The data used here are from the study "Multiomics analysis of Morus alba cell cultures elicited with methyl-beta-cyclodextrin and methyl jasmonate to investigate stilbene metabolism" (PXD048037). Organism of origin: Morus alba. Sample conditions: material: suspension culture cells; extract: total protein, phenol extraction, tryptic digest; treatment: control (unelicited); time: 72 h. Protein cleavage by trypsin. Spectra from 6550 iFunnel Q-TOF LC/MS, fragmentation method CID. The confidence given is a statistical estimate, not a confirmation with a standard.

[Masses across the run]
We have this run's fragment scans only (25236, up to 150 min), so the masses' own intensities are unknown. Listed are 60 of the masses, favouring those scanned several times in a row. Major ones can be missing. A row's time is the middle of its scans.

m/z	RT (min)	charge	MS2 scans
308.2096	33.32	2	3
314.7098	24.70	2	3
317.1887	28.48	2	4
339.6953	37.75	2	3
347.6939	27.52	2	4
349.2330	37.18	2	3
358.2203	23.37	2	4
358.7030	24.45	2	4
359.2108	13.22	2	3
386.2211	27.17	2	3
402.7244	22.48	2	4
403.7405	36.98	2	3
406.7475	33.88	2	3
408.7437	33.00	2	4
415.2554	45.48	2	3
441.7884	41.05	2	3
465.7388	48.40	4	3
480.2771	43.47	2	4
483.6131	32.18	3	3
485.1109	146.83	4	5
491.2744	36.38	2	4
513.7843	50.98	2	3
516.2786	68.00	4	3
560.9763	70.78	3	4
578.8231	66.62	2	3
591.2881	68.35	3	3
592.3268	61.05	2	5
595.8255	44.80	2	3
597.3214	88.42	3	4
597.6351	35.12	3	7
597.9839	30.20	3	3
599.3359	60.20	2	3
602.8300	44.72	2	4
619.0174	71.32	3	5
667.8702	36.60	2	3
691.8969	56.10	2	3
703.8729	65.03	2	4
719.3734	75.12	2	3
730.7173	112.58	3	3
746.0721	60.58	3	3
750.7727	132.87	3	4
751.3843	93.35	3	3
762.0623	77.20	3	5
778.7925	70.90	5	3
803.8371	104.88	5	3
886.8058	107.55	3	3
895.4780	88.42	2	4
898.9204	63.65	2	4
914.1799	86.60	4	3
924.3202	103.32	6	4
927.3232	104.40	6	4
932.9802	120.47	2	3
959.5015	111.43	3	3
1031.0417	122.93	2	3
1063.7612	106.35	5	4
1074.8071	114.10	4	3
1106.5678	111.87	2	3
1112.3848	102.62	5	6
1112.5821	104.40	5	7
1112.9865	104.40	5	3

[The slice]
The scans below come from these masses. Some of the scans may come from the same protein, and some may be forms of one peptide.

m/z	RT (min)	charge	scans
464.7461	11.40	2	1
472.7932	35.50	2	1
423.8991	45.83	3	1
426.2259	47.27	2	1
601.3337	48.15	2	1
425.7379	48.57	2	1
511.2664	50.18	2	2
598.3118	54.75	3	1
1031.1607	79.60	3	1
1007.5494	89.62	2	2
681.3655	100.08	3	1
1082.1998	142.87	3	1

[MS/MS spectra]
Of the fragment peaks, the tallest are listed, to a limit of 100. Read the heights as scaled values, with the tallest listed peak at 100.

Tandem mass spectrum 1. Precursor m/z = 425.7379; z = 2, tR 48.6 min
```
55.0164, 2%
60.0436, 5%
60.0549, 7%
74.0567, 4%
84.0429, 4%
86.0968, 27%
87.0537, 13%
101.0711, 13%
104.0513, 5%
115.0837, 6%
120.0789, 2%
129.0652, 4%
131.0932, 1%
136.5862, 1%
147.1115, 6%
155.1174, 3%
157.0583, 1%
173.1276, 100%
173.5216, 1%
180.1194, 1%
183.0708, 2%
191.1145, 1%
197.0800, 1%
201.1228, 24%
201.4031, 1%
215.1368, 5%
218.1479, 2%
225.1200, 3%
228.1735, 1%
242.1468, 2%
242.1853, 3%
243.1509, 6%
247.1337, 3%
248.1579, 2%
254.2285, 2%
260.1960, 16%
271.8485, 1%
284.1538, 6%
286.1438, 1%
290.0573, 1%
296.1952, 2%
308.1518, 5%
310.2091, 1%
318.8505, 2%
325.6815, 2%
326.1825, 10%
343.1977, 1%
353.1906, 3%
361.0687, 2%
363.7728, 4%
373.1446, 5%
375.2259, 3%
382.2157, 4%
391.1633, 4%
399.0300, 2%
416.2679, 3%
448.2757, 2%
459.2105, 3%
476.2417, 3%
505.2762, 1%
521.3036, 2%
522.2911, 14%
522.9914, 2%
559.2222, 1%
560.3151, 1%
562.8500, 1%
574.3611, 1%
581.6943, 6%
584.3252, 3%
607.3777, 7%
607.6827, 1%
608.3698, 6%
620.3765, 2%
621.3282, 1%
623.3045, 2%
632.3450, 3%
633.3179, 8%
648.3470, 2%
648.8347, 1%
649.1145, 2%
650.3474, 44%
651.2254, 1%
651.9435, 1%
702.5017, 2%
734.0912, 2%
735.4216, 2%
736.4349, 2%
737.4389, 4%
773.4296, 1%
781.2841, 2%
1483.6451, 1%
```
Peak annotations: 147.1115 y1 +K, 260.1960 y2 +L, 375.2259 y3 +D, 522.2911 y4 +F, 650.3474 y5 +Q, 325.6815 y5 2+, 382.2157 y6 2+ +L, 201.1228 b2 +SL, 476.2417 b4 +QF, 242.1853 y2-H2O, 632.3450 y5-H2O, 633.3179 y5-NH3, 60.0436 a1, 173.1276 a2, 242.1468 int. LQ, 84.0429 Q-NH3 immonium, 86.0968 L/I immonium, 101.0711 Q immonium, 120.0789 F immonium
Best match: SLQFDLK, probability 0.99

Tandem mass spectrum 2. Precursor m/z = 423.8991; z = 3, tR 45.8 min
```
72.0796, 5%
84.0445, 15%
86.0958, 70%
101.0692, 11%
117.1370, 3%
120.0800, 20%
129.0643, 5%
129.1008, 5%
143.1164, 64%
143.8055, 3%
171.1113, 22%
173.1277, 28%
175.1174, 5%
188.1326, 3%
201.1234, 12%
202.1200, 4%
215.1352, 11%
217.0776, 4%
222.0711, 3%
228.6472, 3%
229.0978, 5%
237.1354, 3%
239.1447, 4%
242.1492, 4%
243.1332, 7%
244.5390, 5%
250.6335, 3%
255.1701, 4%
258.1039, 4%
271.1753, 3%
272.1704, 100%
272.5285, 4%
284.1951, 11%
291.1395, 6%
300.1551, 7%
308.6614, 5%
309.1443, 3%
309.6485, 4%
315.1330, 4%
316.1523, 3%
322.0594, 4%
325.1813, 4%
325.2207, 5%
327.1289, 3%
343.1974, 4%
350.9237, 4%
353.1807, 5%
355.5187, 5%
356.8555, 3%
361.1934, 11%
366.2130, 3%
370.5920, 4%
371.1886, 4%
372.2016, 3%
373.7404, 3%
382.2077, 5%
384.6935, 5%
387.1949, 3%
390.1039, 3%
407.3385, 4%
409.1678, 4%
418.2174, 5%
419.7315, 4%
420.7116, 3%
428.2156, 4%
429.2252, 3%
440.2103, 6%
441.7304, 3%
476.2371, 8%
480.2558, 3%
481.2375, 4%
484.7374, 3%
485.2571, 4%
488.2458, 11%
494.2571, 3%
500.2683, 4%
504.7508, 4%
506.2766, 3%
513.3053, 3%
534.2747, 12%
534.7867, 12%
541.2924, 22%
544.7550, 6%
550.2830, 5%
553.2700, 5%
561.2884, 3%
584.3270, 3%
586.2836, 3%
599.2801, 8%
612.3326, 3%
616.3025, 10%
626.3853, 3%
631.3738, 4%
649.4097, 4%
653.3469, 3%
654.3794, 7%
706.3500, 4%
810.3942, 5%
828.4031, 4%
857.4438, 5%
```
Peak annotations: no assignments
Best match: no reliable match

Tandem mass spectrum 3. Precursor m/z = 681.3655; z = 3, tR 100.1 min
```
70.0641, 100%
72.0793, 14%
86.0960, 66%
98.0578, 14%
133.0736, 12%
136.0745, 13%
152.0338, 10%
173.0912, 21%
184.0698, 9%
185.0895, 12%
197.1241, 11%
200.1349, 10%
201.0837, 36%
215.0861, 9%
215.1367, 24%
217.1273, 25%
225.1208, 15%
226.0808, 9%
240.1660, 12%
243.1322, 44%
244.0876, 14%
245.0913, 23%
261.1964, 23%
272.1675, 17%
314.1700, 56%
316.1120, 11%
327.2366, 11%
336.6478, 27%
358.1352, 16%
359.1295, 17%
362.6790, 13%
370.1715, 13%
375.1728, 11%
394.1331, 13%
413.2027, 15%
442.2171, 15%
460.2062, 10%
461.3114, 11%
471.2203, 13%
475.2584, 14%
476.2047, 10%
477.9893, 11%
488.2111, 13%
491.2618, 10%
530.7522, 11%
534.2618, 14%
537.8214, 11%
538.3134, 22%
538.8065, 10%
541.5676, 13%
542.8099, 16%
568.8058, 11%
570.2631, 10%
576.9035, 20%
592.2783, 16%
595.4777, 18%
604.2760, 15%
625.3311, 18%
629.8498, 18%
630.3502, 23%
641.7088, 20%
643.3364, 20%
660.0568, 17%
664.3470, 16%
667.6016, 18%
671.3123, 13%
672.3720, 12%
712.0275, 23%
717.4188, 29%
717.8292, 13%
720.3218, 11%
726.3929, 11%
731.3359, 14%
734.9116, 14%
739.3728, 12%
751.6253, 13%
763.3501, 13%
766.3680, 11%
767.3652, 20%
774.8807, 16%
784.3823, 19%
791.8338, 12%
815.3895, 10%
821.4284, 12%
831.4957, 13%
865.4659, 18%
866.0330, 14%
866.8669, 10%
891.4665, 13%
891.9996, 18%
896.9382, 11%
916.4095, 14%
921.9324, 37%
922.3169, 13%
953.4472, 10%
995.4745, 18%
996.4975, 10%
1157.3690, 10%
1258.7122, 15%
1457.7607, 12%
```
Peak annotations: 717.4188 y6, 537.8214 y9 2+ +PFL, 1258.7122 y11 +PS, 629.8498 y11 2+, 243.1322 b2 +[Formyl]-TL, 314.1700 b3 +A, 671.3123 b6 +NEN, 784.3823 b7 +L, 734.9116 y13-NH3 2+, 891.4665 y16-H2O 2+, 225.1208 b2-H2O, 766.3680 b7-H2O, 767.3652 b7-NH3, 215.1367 a2, 358.1352 int. NEN, 471.2203 int. NENL, 70.0641 P immonium, 86.0960 L/I immonium, 630.3502 y11 2+ M+1
Best match: [Formyl]-TLANENLPSPFLTLDQLK, probability 0.30 / other, probability 0.70

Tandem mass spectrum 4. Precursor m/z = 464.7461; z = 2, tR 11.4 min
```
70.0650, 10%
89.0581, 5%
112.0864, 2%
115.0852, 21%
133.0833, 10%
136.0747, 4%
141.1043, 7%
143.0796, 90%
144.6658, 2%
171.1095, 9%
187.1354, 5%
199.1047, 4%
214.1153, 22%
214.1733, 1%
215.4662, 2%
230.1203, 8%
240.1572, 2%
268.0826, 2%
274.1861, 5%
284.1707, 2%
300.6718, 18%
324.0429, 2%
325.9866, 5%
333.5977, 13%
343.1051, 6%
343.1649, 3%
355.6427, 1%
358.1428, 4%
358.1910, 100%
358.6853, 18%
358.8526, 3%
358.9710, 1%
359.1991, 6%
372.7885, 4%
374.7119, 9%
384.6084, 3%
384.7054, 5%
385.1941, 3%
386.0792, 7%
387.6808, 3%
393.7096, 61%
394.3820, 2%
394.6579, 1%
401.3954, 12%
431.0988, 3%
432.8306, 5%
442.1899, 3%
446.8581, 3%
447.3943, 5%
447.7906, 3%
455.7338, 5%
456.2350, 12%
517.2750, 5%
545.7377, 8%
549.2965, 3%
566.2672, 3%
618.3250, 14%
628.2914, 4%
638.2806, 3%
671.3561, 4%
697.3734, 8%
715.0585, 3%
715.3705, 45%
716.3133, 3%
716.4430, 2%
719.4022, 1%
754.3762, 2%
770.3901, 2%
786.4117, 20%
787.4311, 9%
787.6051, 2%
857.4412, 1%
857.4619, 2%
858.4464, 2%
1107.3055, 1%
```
Peak annotations: 274.1861 y2 +VR, 517.2750 y4 +NE, 618.3250 y5 +T, 715.3705 y6 +P, 358.1910 y6 2+, 786.4117 y7 +A, 393.7096 y7 2+, 857.4412 y8 +A, 143.0796 b2 +AA, 214.1153 b3 +A, 754.3762 b8, 697.3734 y6-H2O, 384.7054 y7-H2O 2+, 385.1941 y7-NH3 2+, 638.2806 b7-NH3, 115.0852 a2, 455.7338 precursor-H2O 2+, 456.2350 precursor-NH3 2+, 70.0650 P immonium, 112.0864 R-NH3 immonium
Best match: AAAPTNEVR, probability 0.99

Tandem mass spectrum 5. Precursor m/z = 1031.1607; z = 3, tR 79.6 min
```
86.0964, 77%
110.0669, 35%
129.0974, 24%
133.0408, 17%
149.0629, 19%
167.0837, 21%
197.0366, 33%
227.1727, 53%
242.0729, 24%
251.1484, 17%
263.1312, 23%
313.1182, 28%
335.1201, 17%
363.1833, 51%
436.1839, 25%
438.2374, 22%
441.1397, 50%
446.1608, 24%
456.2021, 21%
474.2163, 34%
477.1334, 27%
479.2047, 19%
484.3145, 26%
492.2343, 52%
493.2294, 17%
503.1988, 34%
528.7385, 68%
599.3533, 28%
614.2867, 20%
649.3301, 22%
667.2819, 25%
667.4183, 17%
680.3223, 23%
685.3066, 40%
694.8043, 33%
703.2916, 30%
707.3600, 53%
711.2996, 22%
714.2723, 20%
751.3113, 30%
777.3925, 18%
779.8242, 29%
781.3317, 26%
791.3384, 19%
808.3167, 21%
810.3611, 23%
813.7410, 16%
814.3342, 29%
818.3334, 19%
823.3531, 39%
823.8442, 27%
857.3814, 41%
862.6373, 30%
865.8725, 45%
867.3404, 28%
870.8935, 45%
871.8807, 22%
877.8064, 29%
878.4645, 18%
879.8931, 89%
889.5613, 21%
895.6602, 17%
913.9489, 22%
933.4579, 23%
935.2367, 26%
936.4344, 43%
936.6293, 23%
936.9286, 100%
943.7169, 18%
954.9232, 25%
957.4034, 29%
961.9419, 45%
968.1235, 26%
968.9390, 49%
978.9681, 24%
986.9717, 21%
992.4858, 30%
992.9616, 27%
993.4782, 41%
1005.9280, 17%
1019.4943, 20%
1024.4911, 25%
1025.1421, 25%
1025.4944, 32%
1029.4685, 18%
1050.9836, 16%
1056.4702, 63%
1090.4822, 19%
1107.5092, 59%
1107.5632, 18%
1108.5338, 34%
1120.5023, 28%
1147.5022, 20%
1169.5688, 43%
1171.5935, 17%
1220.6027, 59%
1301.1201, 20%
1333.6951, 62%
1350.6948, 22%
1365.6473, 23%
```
Peak annotations: 363.1833 y3 +SEK, 492.2343 y4 +E, 777.3925 y7 +ATI, 992.4858 y9 +NT, 1107.5092 y10 +D, 1220.6027 y11 +L, 1333.6951 y12 +L, 933.4579 y17 2+, 961.9419 y18 2+ +G, 251.1484 b2 +LH, 957.4034 b7, 479.2047 b7 2+, 1056.4702 b8 +V, 528.7385 b8 2+, 1169.5688 b9 +I, 751.3113 b12 2+ +GC[Carbamidomethyl]D, 779.8242 b13 2+ +G, 823.3531 b14 2+ +S, 879.8931 b15 2+ +L, 936.4344 b16 2+ +L, 992.9616 b17 2+ +L, 474.2163 y4-H2O, 1090.4822 y10-NH3, 814.3342 b14-H2O 2+, 870.8935 b15-H2O 2+, 1025.1421 precursor-H2O 3+, 1025.4944 precursor-NH3 3+, 86.0964 L/I immonium
Best match: LHFHDC[Carbamidomethyl]FVIGC[Carbamidomethyl]DGSLLLDNTATIESEK, probability 0.99

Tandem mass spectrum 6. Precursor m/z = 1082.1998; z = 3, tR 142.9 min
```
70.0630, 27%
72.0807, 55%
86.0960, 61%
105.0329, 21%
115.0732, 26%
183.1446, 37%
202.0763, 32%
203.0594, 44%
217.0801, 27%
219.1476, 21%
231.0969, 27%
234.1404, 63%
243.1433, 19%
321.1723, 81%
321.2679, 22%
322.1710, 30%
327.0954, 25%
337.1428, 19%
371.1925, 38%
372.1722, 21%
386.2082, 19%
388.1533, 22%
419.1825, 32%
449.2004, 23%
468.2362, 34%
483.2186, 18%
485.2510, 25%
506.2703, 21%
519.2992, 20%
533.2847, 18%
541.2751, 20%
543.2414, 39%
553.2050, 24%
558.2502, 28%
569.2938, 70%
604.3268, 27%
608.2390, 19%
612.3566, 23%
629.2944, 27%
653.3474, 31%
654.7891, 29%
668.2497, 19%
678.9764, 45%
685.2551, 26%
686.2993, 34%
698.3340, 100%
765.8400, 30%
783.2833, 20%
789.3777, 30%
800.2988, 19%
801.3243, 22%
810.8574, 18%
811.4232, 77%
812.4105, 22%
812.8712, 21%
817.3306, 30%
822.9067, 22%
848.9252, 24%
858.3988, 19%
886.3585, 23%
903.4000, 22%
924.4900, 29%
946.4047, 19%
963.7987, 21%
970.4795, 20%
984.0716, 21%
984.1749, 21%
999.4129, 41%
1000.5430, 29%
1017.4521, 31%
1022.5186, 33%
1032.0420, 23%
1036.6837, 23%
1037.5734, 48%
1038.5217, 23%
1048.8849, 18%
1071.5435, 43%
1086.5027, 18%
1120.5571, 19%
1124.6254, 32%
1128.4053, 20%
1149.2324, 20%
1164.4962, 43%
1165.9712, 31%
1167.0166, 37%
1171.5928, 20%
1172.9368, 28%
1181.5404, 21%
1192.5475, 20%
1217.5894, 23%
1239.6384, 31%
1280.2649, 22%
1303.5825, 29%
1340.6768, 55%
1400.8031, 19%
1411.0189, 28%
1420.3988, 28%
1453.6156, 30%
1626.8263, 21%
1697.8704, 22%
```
Peak annotations: 234.1404 y2 +SK, 321.1723 y3 +S, 468.2362 y4 +F, 569.2938 y5 +T, 698.3340 y6 +E, 811.4232 y7 +L, 924.4900 y8 +L, 1037.5734 y9 +L, 519.2992 y9 2+, 1124.6254 y10 +S, 1239.6384 y11 +D, 1340.6768 y12 +T, 848.9252 y16 2+, 817.3306 b8, 1017.4521 b10 +SI, 1164.4962 b11 +F, 1032.0420 y20-H2O 2+, 800.2988 b8-NH3, 886.3585 b9-H2O, 999.4129 b10-H2O, 1303.5825 b13-NH3, 72.0807 V immonium, 86.0960 L/I immonium
Best match: SDNNASDLSIFVGDLAADVTDSLLLETFSSK, probability 0.99

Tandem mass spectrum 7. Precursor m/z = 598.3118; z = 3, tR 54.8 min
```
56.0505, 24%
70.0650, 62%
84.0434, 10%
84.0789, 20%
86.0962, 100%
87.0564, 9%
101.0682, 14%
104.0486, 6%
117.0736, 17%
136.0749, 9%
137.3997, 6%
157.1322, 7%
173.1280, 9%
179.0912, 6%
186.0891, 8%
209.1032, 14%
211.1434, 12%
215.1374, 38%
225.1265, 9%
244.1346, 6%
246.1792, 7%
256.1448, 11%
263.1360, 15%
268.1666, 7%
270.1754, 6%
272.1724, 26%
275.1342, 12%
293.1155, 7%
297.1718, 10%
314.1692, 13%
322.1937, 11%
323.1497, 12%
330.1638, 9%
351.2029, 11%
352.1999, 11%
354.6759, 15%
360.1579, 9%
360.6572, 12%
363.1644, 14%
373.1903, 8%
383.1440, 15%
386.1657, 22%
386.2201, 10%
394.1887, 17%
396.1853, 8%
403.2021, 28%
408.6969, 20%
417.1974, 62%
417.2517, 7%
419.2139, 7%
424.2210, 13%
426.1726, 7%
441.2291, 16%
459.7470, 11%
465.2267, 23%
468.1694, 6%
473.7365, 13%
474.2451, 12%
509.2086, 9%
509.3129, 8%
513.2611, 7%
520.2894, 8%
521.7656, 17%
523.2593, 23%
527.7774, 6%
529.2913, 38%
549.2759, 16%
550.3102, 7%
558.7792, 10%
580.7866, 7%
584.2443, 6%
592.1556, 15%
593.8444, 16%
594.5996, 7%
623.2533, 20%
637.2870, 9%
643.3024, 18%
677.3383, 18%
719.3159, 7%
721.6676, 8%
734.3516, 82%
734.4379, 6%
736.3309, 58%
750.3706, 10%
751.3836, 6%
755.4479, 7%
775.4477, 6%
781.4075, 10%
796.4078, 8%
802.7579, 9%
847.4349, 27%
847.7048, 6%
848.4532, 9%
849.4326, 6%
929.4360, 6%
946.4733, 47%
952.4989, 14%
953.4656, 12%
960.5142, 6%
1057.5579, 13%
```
Peak annotations: no assignments
Best match: unidentified

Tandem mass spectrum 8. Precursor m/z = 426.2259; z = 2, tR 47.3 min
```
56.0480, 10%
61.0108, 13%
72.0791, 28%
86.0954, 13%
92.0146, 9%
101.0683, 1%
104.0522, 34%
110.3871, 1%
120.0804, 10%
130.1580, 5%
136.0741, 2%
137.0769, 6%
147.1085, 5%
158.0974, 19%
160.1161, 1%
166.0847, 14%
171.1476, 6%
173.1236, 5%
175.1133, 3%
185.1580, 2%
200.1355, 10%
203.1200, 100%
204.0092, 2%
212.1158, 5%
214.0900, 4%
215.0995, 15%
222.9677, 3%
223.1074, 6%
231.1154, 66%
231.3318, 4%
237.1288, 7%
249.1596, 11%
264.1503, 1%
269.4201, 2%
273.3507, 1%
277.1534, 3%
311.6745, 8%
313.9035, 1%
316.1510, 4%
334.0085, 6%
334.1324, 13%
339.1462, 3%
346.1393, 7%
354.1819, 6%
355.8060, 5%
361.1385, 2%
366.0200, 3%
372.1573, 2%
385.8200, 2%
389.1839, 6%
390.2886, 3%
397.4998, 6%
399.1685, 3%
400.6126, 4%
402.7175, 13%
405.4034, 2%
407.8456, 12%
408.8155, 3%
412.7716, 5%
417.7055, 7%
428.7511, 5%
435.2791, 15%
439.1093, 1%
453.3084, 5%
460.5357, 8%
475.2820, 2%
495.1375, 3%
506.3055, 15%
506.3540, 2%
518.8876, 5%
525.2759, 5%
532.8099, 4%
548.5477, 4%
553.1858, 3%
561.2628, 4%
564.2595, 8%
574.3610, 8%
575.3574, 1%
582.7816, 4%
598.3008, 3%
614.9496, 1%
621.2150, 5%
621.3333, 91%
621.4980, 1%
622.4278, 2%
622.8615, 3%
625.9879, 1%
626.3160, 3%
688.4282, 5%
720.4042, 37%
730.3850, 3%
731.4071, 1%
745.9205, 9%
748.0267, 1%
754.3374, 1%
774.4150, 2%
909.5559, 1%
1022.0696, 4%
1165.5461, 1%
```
Peak annotations: 435.2791 y3 +FLR, 506.3055 y4 +A, 621.3333 y5 +D, 720.4042 y6 +V, 231.1154 b2 +MV, 346.1393 b3 +D, 564.2595 b5 +AF, 399.1685 b4-H2O, 203.1200 a2, 417.7055 precursor-NH3 2+, 72.0791 V immonium, 86.0954 L/I immonium, 104.0522 M immonium, 120.0804 F immonium
Best match: MVDAFLR, probability 0.95

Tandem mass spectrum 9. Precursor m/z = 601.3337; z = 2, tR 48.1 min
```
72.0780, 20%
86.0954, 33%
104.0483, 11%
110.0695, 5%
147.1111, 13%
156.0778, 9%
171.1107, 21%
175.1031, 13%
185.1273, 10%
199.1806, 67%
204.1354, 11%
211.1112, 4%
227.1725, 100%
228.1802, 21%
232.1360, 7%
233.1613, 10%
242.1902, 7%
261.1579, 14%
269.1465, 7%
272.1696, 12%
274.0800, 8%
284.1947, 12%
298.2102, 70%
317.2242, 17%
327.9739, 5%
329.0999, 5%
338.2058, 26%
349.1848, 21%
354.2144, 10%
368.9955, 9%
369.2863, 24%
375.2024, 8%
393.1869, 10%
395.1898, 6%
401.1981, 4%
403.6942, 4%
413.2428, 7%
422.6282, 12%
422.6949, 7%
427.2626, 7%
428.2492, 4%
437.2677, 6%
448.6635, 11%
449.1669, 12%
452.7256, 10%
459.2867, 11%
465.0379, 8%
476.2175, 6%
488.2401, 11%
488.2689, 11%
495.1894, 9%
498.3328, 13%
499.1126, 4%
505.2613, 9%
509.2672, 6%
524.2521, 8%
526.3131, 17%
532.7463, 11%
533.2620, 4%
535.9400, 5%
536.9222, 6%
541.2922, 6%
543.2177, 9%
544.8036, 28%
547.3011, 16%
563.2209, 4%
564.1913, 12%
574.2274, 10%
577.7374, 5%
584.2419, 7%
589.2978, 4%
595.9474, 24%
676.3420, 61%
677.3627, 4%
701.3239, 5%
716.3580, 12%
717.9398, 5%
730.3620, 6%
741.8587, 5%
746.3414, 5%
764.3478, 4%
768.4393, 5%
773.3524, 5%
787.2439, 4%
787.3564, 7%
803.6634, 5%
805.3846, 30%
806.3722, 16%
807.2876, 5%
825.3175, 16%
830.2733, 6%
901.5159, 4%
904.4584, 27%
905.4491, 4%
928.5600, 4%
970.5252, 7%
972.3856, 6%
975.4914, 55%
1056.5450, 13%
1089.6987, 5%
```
Peak annotations: 147.1111 y1 +K, 204.1354 y2 +G, 317.2242 y3 +L, 459.2867 y5 +AA, 676.3420 y7 +NC, 805.3846 y8 +E, 904.4584 y9 +V, 452.7256 y9 2+, 975.4914 y10 +A, 488.2401 y10 2+, 227.1725 b2 +LL, 298.2102 b3 +A, 526.3131 b5 +VE, 787.3564 y8-H2O, 199.1806 a2, 171.1107 int. AV, 185.1273 int. LA, 284.1947 int. LAV, 72.0780 V immonium, 86.0954 L/I immonium
Best match: LLAVENCAALGK, probability 0.99

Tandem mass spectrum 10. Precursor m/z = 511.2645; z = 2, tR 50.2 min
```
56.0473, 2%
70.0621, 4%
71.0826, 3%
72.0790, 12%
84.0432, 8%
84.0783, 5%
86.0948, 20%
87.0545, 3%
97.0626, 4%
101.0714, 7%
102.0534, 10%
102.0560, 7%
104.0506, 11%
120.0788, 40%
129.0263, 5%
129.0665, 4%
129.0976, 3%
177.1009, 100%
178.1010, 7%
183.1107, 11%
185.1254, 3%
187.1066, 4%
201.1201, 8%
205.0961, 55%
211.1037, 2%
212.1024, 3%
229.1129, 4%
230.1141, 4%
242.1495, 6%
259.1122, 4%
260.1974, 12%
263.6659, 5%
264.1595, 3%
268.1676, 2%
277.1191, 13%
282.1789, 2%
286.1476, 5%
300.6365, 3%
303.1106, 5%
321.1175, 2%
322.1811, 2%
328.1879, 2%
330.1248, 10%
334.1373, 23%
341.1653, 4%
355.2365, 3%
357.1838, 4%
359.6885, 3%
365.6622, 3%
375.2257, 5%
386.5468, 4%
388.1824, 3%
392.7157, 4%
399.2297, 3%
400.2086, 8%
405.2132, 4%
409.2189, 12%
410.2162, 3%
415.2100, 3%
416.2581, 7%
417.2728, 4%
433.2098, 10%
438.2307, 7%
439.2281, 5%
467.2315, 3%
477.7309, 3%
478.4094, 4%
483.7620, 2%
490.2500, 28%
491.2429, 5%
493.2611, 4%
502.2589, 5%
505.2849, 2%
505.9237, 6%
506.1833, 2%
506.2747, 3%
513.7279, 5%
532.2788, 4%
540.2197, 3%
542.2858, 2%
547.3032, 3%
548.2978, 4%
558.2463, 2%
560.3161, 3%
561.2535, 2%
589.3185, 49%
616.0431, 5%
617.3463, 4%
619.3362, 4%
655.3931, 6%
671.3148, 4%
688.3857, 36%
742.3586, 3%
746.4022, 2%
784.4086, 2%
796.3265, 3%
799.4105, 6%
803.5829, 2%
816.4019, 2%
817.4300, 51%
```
Peak annotations: 260.1974 y2 +IK, 375.2257 y3 +D, 490.2500 y4 +D, 589.3185 y5 +V, 688.3857 y6 +V, 817.4300 y7 +E, 409.2189 y7 2+, 205.0961 b2 +GF, 334.1373 b3 +E, 433.2098 b4 +V, 532.2788 b5 +V, 799.4105 y7-H2O, 400.2086 y7-H2O 2+, 177.1009 a2, 405.2132 a4, 502.2589 precursor-H2O 2+, 277.1191 int. FE, 328.1879 int. EVV, 72.0790 V immonium, 84.0432 E-H2O immonium, 86.0948 L/I immonium, 102.0560 E immonium, 120.0788 F immonium
Best match: GFEVVDDIK, probability 0.99

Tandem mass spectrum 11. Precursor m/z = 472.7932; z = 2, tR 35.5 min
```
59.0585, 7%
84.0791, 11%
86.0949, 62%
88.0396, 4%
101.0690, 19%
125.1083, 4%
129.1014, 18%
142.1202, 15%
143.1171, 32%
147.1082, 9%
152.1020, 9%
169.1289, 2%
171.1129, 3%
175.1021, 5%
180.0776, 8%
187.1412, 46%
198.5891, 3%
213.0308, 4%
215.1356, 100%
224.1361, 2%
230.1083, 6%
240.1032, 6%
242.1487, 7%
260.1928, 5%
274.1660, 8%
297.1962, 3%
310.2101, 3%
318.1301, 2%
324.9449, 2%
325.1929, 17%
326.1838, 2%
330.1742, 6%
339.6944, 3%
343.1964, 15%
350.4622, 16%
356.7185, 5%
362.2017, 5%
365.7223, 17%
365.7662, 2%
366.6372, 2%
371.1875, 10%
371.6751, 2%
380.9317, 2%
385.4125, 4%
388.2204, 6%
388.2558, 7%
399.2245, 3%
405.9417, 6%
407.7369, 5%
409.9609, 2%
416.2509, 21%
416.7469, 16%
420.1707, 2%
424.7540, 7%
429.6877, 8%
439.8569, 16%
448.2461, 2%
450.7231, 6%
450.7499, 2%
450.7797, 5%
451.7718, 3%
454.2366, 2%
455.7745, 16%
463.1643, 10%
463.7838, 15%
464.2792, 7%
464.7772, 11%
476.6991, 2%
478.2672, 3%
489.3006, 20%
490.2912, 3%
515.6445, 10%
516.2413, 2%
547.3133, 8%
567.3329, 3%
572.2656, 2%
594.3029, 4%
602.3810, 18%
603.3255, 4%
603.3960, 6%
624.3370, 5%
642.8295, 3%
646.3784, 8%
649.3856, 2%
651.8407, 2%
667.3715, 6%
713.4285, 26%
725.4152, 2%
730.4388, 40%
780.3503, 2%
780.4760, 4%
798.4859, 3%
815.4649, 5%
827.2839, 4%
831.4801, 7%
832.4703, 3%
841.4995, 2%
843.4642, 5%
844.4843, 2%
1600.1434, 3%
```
Peak annotations: 260.1928 y2 +LK, 388.2558 y3 +Q, 489.3006 y4 +T, 602.3810 y5 +L, 730.4388 y6 +Q, 365.7223 y6 2+, 831.4801 y7 +T, 416.2509 y7 2+, 215.1356 b2 +LT, 343.1964 b3 +Q, 798.4859 b7, 129.1014 y1-H2O, 713.4285 y6-NH3, 356.7185 y6-H2O 2+, 407.7369 y7-NH3 2+, 325.1929 b3-H2O, 667.3715 b6-H2O, 780.4760 b7-H2O, 187.1412 a2, 463.7838 precursor-H2O 2+, 464.2792 precursor-NH3 2+, 242.1487 int. QL, 84.0791 K-NH3 immonium, 86.0949 L/I immonium, 101.0690 Q immonium
Best match: LTQLTQLK, probability 0.99

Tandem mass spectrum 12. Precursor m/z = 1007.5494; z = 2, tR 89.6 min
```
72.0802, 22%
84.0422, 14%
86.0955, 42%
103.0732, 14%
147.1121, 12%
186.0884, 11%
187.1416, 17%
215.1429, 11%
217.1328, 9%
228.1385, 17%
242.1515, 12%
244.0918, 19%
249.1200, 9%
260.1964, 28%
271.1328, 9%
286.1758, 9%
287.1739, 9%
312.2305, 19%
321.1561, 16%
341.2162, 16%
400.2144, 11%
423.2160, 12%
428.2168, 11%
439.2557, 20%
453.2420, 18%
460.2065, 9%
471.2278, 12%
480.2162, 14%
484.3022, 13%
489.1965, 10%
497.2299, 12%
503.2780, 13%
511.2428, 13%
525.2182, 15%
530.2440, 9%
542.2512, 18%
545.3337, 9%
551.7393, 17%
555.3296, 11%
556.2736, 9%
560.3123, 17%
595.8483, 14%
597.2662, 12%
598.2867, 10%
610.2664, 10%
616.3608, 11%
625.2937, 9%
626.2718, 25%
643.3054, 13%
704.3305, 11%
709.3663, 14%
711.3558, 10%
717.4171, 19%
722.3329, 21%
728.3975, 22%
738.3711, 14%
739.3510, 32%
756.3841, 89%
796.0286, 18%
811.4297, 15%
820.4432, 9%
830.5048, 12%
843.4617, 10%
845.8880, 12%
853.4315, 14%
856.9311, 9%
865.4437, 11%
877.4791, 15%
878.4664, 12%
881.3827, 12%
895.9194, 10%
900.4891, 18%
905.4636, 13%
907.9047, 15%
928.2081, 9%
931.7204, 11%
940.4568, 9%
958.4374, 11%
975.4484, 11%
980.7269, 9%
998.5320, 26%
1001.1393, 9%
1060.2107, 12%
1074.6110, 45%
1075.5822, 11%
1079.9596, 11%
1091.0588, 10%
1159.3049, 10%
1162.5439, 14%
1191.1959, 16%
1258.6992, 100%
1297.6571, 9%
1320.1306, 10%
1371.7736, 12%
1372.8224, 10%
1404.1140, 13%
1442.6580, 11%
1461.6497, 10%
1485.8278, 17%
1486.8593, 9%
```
Peak annotations: 147.1121 y1 +K, 260.1964 y2 +L, 503.2780 y4 +DQ, 616.3608 y5 +L, 717.4171 y6 +T, 830.5048 y7 +L, 1074.6110 y9 +PF, 1258.6992 y11 +PS, 1371.7736 y12 +L, 1485.8278 y13 +N, 900.4891 y16 2+ +ANE, 215.1429 b2 +TL, 286.1758 b3 +A, 400.2144 b4 +N, 643.3054 b6 +EN, 756.3841 b7 +L, 853.4315 b8 +P, 940.4568 b9 +S, 1297.6571 b12 +PFL, 511.2428 b5-H2O, 625.2937 b6-H2O, 626.2718 b6-NH3, 738.3711 b7-H2O, 739.3510 b7-NH3, 187.1416 a2, 998.5320 precursor-H2O 2+, 186.0884 int. AN, 244.0918 int. NE, 86.0955 L/I immonium
Best match: TLANENLPSPFLTLDQLK, probability 0.99

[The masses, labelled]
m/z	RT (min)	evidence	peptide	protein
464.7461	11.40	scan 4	AAAPTNEVR	Protein SPIRAL1-like 1 (W9QNX4)
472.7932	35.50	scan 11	LTQLTQLK	DNA-damage-repair/toleration protein (W9SHL7)
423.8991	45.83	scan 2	not assigned	-
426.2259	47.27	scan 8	MVDAFLR	Homoserine kinase (W9QLK0)
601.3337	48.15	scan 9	LLAVENCAALGK	Serine/threonine-protein phosphatase 2A 65 kDa regulatory subunit A beta isoform (W9S8G9)
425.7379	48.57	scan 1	SLQFDLK	Heterodimeric geranylgeranyl pyrophosphate synthase small subunit (W9RIP4)
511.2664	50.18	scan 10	GFEVVDDIK	Peroxidase (W9SE23)
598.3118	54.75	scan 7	not assigned	-
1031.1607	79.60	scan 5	LHFHDC[Carbamidomethyl]FVIGC[Carbamidomethyl]DGSLLLDNTATIESEK	Peroxidase (W9SE23)
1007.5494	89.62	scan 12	TLANENLPSPFLTLDQLK	Peroxidase (W9SE23)
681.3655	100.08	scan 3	[Formyl]-TLANENLPSPFLTLDQLK (only a guess)	Peroxidase (W9SE23), if the peptide is right
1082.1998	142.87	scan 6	SDNNASDLSIFVGDLAADVTDSLLLETFSSK	Polyadenylate-binding protein RBP47C (W9R830)

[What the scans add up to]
- Scans 5, 10 and 12: 3 peptides of Peroxidase (L484_018475, W9SE23, Morus notabilis). These scans cover residues 60-86, 97-105 and 153-170 of its 339 residues. Scan 3 may belong here too.